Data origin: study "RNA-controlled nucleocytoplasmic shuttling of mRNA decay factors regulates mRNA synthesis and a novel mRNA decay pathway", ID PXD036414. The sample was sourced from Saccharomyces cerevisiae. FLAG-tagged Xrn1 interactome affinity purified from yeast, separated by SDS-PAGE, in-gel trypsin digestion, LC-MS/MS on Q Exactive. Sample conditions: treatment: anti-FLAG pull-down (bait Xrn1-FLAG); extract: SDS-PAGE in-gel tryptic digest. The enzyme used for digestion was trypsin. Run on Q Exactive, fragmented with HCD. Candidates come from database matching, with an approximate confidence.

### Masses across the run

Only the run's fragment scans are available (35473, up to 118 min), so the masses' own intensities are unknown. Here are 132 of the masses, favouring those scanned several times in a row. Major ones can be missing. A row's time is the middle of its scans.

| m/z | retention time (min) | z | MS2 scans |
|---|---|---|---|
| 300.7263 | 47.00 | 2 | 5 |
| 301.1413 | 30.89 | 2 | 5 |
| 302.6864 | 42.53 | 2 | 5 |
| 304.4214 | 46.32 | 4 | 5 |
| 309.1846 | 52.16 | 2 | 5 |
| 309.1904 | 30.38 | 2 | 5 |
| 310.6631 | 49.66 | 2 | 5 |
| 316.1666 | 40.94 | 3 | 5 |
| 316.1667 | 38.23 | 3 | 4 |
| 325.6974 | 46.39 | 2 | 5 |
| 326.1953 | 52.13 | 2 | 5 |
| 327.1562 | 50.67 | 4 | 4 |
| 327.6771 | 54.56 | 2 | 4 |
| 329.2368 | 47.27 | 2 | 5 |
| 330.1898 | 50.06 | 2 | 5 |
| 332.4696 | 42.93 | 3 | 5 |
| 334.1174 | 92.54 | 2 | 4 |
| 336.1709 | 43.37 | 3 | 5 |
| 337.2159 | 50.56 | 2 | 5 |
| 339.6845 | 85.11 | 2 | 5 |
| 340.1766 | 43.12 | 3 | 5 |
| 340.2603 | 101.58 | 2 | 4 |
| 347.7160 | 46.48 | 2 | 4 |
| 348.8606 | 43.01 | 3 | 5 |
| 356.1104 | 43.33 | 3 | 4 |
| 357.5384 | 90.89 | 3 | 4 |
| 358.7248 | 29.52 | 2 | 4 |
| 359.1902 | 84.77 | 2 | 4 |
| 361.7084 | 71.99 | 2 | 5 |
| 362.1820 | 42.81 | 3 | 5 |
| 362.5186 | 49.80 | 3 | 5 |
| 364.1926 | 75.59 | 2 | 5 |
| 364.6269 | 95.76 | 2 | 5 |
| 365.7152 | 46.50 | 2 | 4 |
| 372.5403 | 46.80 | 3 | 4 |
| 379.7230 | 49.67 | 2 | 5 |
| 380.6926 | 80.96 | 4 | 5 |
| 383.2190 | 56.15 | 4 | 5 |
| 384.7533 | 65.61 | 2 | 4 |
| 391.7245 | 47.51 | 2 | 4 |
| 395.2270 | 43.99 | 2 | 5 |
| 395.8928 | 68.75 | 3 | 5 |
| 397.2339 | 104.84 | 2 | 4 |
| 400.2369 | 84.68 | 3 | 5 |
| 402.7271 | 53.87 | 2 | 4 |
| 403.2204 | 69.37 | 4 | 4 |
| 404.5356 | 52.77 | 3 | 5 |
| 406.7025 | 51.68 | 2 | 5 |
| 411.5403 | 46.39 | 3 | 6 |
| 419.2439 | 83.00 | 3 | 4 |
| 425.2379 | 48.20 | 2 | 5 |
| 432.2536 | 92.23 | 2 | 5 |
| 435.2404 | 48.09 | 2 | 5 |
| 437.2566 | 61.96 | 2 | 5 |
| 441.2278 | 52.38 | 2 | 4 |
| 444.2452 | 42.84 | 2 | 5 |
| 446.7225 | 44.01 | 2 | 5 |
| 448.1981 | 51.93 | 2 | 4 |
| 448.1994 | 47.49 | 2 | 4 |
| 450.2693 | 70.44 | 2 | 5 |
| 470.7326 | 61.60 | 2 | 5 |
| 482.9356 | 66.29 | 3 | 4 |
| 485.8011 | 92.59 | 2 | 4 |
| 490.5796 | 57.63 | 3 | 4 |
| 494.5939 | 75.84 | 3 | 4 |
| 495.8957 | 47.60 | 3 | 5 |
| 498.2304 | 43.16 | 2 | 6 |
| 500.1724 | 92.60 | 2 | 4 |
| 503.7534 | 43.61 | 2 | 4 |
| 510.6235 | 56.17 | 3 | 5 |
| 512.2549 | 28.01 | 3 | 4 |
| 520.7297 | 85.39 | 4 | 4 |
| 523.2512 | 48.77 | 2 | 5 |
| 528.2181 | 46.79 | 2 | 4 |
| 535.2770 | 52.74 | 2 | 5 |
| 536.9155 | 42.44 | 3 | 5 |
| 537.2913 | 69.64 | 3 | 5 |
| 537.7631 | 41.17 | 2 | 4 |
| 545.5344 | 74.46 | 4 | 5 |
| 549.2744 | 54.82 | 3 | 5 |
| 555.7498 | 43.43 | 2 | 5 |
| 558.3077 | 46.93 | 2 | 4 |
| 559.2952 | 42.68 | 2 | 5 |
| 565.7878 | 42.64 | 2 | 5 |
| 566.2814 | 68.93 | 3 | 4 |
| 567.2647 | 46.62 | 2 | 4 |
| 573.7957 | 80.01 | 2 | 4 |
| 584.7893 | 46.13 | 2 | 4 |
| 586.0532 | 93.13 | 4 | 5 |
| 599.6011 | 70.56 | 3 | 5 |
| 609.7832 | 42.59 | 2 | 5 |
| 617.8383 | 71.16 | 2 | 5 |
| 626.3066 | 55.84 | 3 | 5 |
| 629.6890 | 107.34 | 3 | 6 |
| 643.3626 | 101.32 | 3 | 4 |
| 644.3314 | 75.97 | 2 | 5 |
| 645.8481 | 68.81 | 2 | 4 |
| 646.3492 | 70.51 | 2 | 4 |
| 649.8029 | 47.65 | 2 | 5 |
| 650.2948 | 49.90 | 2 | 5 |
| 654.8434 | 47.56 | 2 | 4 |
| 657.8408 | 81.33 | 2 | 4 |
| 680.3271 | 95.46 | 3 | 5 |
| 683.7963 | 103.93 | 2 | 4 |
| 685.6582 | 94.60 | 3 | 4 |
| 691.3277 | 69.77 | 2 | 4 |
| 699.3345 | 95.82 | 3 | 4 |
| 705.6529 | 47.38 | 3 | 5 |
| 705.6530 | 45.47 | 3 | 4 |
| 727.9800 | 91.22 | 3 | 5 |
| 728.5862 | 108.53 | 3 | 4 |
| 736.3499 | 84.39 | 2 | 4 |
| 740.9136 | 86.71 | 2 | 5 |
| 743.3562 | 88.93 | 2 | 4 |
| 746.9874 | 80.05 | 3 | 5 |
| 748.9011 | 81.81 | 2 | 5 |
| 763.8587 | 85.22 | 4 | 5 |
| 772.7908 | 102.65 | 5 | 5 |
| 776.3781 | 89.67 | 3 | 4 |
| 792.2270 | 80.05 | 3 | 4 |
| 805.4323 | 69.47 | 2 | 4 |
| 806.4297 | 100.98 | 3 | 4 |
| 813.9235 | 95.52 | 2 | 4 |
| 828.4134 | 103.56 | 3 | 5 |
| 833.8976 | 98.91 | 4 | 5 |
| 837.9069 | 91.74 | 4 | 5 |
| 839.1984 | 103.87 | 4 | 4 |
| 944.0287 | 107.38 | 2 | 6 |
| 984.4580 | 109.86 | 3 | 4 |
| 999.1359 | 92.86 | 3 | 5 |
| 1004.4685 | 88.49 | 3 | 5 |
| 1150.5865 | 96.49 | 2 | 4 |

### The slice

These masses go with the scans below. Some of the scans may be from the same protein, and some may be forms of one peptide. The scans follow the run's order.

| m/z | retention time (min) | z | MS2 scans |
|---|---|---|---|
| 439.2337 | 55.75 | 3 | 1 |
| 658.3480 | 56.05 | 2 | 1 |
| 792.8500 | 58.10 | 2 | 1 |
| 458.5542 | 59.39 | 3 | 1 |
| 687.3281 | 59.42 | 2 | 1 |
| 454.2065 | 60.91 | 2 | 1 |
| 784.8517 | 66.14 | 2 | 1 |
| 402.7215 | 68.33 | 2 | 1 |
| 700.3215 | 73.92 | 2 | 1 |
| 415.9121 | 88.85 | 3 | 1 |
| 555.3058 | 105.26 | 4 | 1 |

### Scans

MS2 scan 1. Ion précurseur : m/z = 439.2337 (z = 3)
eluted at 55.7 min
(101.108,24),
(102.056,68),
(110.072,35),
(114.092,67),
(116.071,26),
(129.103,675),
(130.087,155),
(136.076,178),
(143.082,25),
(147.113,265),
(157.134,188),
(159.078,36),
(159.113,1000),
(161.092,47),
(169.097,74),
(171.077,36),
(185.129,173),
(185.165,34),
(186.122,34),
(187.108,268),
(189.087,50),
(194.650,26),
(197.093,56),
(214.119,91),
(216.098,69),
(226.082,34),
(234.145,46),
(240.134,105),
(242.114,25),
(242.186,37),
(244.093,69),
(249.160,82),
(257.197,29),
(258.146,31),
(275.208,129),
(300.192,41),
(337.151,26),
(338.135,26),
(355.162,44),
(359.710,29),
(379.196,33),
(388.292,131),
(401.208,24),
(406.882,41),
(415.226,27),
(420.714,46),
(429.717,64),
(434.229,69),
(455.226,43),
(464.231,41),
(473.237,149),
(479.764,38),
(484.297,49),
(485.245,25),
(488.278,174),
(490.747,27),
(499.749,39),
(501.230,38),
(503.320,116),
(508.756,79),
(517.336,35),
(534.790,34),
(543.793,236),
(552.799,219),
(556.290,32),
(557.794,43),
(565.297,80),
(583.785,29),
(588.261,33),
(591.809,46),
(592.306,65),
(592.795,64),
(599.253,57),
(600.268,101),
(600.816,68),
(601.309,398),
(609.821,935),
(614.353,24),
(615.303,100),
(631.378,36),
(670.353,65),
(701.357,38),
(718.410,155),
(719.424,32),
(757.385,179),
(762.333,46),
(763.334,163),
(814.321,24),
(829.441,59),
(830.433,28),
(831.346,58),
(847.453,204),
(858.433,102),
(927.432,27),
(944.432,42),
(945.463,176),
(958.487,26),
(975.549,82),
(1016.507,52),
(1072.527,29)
Ion assignments: y1 +K (147.11), y6 (670.35), y7 +S (757.39), y7^2+ (379.20), y8 +T (858.43), y8^2+ (429.72), y9 +S (945.46), y9^2+ (473.24), y10 +A (1016.51), y10^2+ (508.76), y11^2+ +L (565.30), b2 +SV (187.11), b3 +L (300.19), y1-H2O (129.10), y1-NH3 (130.09), y8-H2O^2+ (420.71), y9-H2O^2+ (464.23), y10-H2O^2+ (499.75), y11-H2O^2+ (556.29), b2-H2O (169.10), a2 (159.11), imm. K (101.11), imm. H (110.07)
Call: SVLASTSADHTVK, probability 99%
Source protein: Periodic tryptophan protein 1 (PWP1, P21304)

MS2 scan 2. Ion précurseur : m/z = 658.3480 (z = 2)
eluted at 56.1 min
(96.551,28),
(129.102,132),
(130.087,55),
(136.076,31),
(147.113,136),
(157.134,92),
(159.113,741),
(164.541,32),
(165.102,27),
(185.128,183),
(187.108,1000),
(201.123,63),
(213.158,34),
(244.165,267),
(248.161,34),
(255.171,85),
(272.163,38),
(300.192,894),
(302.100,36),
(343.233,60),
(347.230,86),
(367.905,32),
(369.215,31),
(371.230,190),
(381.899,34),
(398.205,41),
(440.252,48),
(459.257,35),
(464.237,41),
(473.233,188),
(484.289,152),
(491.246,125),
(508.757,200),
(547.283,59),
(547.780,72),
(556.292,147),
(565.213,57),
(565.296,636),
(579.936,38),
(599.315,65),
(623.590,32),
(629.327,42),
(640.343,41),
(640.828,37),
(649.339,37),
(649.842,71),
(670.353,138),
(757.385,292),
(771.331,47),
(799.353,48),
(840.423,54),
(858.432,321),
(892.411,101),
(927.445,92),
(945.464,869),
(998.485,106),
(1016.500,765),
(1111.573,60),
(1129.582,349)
Same neutral mass as scan 1, in a different charge state and at about the same time. Recurring here: scan 1's y6, y7, y8, y9, y9^2+, y10, y10^2+ and y11^2+.
Ion assignments: y1 +K (147.11), y3 +TV (347.23), y4 +H (484.29), y5 +D (599.32), y6 +A (670.35), y7 +S (757.39), y8 +T (858.43), y9 +S (945.46), y9^2+ (473.23), y10 +A (1016.50), y10^2+ (508.76), y11 +L (1129.58), y11^2+ (565.30), b2 +SV (187.11), b3 +L (300.19), b4 +A (371.23), y1-H2O (129.10), y1-NH3 (130.09), y8-H2O (840.42), y10-H2O (998.49), y11-H2O (1111.57), y11-H2O^2+ (556.29), b5-H2O (440.25), a2 (159.11), a4 (343.23), precursor-H2O^2+ (649.34), LA-CO internal (157.13), LA internal (185.13), TV internal (201.12), VL internal (213.16), LAS internal (272.16)
Call: SVLASTSADHTVK, probability 99%
Source protein: Periodic tryptophan protein 1 (PWP1, P21304)

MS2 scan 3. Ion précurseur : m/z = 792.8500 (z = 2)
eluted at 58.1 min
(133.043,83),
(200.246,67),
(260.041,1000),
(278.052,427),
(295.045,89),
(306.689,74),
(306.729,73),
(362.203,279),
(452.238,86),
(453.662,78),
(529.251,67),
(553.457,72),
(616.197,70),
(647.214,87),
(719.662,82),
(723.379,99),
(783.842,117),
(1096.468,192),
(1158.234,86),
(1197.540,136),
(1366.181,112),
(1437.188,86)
Ion assignments: y3 +SQK (362.20), y6 +M(ox)TI (723.38), y9 +DEE (1096.47), y10 +T (1197.54), precursor-H2O^2+ (783.84), imm. C(cam) (133.04)
Call: VGAC(cam)TDEEM(ox)TISQK, probability 90%
Source protein: Exosome complex component RRP43 (RRP43, P25359)

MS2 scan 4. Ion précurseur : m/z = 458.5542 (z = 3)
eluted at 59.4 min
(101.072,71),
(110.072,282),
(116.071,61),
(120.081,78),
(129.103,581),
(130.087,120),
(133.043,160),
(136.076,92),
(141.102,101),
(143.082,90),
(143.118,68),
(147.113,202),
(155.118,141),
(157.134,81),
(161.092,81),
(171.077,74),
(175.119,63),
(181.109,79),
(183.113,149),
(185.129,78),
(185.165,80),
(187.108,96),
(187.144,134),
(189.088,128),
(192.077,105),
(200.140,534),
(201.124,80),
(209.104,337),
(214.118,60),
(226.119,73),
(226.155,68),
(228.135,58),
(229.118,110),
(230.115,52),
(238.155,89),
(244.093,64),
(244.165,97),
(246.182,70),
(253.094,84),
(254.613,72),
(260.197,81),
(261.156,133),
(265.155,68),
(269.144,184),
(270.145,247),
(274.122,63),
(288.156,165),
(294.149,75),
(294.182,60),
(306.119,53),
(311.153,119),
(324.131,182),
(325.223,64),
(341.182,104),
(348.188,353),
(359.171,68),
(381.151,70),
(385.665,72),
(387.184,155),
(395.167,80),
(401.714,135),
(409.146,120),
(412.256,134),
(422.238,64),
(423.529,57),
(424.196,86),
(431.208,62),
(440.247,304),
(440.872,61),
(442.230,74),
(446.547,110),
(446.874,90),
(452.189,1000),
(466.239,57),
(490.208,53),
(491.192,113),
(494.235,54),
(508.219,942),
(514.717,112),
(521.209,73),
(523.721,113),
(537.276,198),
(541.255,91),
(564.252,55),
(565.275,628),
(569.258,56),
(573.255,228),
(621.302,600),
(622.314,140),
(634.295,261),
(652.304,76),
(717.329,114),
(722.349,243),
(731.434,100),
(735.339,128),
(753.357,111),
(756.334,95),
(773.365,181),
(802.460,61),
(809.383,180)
Ion assignments: y1 +K (147.11), y2 +N (261.16), y3 +S (348.19), y4 +C(cam) (508.22), y4^2+ (254.61), y5 +L (621.30), y5^2+ (311.15), y6 +T (722.35), y7 +S (809.38), b2 +AH (209.10), b3 +D (324.13), b4 +A (395.17), b5 +G (452.19), b6 +I (565.28), b7 +S (652.30), b8 +T (753.36), y1-H2O (129.10), y1-NH3 (130.09), y4-H2O (490.21), y4-NH3 (491.19), b3-H2O (306.12), b7-H2O (634.30), b8-H2O (735.34), a2 (181.11), a5 (424.20), a6 (537.28), ST-CO internal (161.09), ST-H2O internal (171.08), IS-H2O internal (183.11), ST internal (189.09), IS internal (201.12), DAG internal (244.09), HD internal (253.09), LC(cam) internal (274.12), HDAG internal (381.15), imm. H (110.07), imm. C(cam) (133.04)
Call: AHDAGISTLC(cam)SNK, probability 99%
Source protein: Periodic tryptophan protein 1 (PWP1, P21304)

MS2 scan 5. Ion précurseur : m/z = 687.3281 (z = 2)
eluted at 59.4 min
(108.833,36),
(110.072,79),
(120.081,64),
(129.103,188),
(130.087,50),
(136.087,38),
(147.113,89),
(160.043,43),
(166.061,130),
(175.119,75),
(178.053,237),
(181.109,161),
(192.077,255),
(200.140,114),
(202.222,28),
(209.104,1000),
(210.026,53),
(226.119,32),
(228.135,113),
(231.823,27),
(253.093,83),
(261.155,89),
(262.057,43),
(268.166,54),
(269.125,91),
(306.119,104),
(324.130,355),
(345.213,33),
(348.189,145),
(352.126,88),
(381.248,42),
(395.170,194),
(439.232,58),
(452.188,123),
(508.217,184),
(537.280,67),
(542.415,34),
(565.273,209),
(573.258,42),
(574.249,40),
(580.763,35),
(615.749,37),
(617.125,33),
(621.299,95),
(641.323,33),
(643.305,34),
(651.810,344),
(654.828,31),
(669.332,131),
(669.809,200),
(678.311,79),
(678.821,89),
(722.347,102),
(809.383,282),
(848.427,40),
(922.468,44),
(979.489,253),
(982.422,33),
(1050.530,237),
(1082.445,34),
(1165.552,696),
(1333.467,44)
Same neutral mass as scan 4, at another charge and at about the same time. The peaks in common include scan 4's b6, y1, y2, y3, y4, y5, y6 and y7.
Ion assignments: y1 +K (147.11), y2 +N (261.16), y3 +S (348.19), y4 +C(cam) (508.22), y5 +L (621.30), y6 +T (722.35), y7 +S (809.38), y8 +I (922.47), y9 +G (979.49), y10 +A (1050.53), y11 +D (1165.55), y12^2+ +H (651.81), b2 +AH (209.10), b3 +D (324.13), b4 +A (395.17), b5 +G (452.19), b6 +I (565.27), y1-H2O (129.10), y1-NH3 (130.09), b3-H2O (306.12), b9-H2O (848.43), a2 (181.11), a6 (537.28), precursor-NH3^2+ (678.82), HD internal (253.09), imm. H (110.07)
Call: AHDAGISTLC(cam)SNK, probability 99%
Source protein: Periodic tryptophan protein 1 (PWP1, P21304)

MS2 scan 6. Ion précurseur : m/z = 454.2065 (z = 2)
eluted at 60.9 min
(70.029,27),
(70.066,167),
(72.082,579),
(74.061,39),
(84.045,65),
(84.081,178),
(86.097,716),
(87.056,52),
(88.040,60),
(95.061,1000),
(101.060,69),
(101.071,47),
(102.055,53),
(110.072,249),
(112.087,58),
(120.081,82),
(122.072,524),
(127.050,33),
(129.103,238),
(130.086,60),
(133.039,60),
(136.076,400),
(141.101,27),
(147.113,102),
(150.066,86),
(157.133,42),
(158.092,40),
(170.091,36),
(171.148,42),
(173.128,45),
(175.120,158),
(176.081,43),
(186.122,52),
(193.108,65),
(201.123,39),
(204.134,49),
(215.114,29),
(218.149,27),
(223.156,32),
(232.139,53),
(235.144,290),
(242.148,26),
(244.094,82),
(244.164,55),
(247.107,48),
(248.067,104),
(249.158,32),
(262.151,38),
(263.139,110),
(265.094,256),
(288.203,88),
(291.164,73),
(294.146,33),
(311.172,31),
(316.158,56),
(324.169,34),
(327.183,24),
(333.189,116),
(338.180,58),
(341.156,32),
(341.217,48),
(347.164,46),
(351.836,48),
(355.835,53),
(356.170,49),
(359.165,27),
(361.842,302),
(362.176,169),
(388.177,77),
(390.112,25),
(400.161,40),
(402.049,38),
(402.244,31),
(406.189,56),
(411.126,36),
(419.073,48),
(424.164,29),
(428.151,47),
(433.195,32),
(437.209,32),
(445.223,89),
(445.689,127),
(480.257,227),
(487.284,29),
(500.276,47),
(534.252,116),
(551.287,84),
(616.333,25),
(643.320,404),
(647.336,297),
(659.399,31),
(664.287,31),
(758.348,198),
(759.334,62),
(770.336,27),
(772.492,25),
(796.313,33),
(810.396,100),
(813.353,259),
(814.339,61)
Ion assignments: none made
Call: not identified

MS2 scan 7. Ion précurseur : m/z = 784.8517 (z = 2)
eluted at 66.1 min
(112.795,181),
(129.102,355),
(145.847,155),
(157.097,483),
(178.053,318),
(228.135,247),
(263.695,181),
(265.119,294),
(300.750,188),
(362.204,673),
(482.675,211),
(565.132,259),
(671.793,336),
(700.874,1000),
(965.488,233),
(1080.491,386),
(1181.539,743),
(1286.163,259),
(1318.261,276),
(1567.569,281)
Relative to scan 3, the neutral mass is about 16.00 Da lighter. Recurring here: scan 3's y3. Shifted by that mass: scan 3's y9 to 1080.49, y10 to 1181.54.
Ion assignments: y3 +SQK (362.20), y9 (1080.49), y10 +T (1181.54), b2 +VG (157.10), b3 +A (228.14), a2 (129.10)
Call: VGAC(cam)TDEEMTISQK, probability 90%
Source protein: Exosome complex component RRP43 (RRP43, P25359)

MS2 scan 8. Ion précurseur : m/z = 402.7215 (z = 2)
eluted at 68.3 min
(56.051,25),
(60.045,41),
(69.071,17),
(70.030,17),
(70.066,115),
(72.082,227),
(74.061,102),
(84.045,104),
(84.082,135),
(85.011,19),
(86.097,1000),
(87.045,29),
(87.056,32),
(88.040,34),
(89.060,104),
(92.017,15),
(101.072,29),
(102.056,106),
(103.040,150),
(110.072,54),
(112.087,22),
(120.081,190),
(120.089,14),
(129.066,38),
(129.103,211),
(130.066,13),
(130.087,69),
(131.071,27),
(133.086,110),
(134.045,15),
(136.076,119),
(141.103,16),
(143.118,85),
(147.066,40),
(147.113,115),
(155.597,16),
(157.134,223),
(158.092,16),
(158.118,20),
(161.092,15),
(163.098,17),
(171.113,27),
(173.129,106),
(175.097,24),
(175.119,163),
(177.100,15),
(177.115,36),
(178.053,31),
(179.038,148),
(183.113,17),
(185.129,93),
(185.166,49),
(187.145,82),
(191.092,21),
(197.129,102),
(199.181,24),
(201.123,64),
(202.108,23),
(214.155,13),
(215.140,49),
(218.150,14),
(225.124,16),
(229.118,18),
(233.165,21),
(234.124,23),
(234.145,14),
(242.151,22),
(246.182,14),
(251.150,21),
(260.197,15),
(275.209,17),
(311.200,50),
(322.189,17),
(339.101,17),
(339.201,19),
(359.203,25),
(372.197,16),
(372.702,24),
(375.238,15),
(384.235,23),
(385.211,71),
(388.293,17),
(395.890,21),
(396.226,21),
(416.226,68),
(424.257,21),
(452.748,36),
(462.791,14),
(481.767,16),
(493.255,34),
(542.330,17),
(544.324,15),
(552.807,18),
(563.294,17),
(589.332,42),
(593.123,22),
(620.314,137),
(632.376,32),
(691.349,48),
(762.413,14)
Ion assignments: y1 +R (175.12), y3 +PS (359.20), y4 +G (416.23), y5 +F (563.29), y6 +G (620.31), y7 +A (691.35), b2 +LA (185.13), b3 +G (242.15), y1-NH3 (158.09), a2 (157.13), a3 (214.16), imm. S (60.05), imm. P (70.07), imm. L/I (86.10), imm. R-NH3 (112.09), imm. F (120.08)
Call: LAGFGPSR, probability 99%
Source protein: Ribosome assembly protein 1 (RIA1, P53893)

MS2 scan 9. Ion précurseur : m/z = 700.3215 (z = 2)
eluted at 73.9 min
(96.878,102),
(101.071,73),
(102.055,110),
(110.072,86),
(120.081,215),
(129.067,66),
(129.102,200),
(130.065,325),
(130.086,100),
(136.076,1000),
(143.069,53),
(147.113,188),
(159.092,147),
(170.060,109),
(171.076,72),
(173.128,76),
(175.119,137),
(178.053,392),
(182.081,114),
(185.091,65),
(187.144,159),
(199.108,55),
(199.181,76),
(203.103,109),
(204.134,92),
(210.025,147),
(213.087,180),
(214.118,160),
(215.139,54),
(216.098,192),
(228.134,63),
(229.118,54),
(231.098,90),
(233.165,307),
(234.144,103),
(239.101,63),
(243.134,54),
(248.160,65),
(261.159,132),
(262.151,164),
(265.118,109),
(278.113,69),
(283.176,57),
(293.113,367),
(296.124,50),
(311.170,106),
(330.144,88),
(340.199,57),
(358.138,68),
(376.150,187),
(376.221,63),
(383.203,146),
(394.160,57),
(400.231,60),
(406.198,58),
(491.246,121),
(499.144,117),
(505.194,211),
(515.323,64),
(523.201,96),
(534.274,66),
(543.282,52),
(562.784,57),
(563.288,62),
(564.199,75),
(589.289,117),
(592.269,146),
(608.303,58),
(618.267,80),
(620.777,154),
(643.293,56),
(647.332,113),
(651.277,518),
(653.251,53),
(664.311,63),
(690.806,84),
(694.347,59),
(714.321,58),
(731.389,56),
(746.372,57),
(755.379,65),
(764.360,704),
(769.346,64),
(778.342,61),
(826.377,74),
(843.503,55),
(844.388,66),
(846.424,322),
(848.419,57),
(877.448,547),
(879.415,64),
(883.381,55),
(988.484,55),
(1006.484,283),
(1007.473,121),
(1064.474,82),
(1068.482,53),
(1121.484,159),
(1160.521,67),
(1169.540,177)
Ion assignments: y1 +K (147.11), y2 +T (248.16), y3 +Q (376.22), y4 +D (491.25), y5 +C(cam) (651.28), y6 +I (764.36), y7 +I (877.45), y8 +E (1006.48), y9 +Y (1169.54), b2 +ET (231.10), b3 +Y (394.16), b4 +E (523.20), y1-H2O (129.10), y1-NH3 (130.09), y8-H2O (988.48), b2-H2O (213.09), b3-H2O (376.15), b4-H2O (505.19), b5-H2O (618.27), a1 (102.06), a2 (203.10), YEI internal (406.20), imm. Q (101.07), imm. Y (136.08)
Call: ETYEIIC(cam)DQTK, probability 90%
Source protein: Exosome complex component RRP43 (RRP43, P25359)

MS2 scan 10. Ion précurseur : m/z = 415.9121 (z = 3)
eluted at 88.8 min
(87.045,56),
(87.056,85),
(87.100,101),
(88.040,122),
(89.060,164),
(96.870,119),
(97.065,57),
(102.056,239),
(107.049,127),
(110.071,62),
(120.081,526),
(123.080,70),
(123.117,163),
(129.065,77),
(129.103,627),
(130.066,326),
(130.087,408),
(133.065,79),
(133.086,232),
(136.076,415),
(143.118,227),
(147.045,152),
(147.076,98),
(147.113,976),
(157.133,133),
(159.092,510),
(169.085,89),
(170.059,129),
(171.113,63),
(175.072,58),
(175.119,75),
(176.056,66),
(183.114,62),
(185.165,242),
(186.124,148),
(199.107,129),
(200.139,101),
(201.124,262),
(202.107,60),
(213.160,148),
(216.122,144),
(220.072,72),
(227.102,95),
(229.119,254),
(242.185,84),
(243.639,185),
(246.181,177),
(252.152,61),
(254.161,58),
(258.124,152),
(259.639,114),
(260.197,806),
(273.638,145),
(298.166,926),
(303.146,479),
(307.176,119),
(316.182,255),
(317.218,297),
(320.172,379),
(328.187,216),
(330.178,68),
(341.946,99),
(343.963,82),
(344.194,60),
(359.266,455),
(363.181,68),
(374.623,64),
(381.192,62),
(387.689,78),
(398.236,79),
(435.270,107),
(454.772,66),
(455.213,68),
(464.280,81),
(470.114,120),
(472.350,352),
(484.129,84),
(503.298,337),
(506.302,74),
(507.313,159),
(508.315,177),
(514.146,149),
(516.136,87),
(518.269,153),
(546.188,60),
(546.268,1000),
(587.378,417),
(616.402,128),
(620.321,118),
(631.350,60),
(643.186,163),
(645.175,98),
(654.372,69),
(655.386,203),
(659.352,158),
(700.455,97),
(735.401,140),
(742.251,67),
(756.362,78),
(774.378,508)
Ion assignments: y1 +K (147.11), y2 +L (260.20), y3 +V (359.27), y4 +L (472.35), y5 +D (587.38), y6 +L (700.46), b2 +YR (320.17), b4 +PE (546.27), b4^2+ (273.64), b5 +L (659.35), b5^2+ (330.18), b6 +D (774.38), b6^2+ (387.69), y1-H2O (129.10), y1-NH3 (130.09), y2-H2O (242.19), y8-H2O^2+ (454.77), b2-NH3 (303.15), b6-H2O (756.36), a4 (518.27), DLV internal (328.19), PELD internal (455.21), imm. D (88.04), imm. E (102.06), imm. Y (136.08)
Call: YRPELDLVLK, probability 99%
Source protein: Metal resistance protein YCF1 (YCF1, P39109)

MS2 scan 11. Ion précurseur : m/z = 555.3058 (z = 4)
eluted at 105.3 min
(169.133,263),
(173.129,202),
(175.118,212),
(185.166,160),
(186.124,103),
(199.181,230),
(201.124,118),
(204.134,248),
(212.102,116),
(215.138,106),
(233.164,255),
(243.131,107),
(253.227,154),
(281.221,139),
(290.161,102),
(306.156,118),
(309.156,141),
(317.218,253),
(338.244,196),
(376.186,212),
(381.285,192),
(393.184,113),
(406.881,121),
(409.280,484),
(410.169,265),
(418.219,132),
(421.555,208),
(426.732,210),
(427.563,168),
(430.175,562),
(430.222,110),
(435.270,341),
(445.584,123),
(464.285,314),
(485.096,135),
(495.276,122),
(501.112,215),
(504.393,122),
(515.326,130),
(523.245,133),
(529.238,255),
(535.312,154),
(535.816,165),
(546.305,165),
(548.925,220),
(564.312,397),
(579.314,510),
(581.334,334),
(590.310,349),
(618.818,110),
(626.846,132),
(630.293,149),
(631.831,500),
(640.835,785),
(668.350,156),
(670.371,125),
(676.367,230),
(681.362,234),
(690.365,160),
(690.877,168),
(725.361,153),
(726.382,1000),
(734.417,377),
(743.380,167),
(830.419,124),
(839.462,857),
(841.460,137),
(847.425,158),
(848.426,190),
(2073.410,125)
Ion assignments: y2 +GK (204.13), y3 +L (317.22), y4 +F (464.29), y5 +D (579.31), y5^2+ (290.16), y6 +F (726.38), y7 +I (839.46), b3 +YEH (430.18), b4 +V (529.24), b5 +T (630.29), b6 +L (743.38), b10^2+ (590.31), b11^2+ +T (640.84), b11^3+ (427.56), b12^2+ +V (690.37), y2-H2O (186.12), b6-H2O (725.36), b11-H2O^2+ (631.83), b12-H2O^2+ (681.36), VT-CO internal (173.13), VT internal (201.12), PN internal (212.10), TL internal (215.14), PPN internal (309.16), IFD internal (376.19), FDF internal (410.17)
Call: YEHVTLKPPNTVIFDFLGK, probability 99%
Source protein: DNA topoisomerase 1 (TOP1, P04786)

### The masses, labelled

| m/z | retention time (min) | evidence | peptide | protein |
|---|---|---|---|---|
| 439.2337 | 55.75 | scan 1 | SVLASTSADHTVK | PWP1 |
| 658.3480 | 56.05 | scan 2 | SVLASTSADHTVK | PWP1 |
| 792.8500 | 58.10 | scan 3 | VGAC(cam)TDEEM(ox)TISQK | RRP43 |
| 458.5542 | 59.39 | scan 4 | AHDAGISTLC(cam)SNK | PWP1 |
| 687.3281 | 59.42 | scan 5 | AHDAGISTLC(cam)SNK | PWP1 |
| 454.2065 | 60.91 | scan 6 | unknown | - |
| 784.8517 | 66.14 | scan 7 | VGAC(cam)TDEEMTISQK | RRP43 |
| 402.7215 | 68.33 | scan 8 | LAGFGPSR | RIA1 |
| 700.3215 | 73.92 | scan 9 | ETYEIIC(cam)DQTK | RRP43 |
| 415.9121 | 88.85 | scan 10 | YRPELDLVLK | YCF1 |
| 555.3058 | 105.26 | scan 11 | YEHVTLKPPNTVIFDFLGK | TOP1 |

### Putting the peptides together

- Scans 1, 2, 4 and 5: 2 peptides of Periodic tryptophan protein 1 (PWP1, P21304). These scans cover residues 300-312 and 420-432 of its 576 residues.
- Scans 3, 7 and 9: 2 peptides of Exosome complex component RRP43 (RRP43, P25359). These scans cover residues 141-154 and 270-280 of its 394 residues.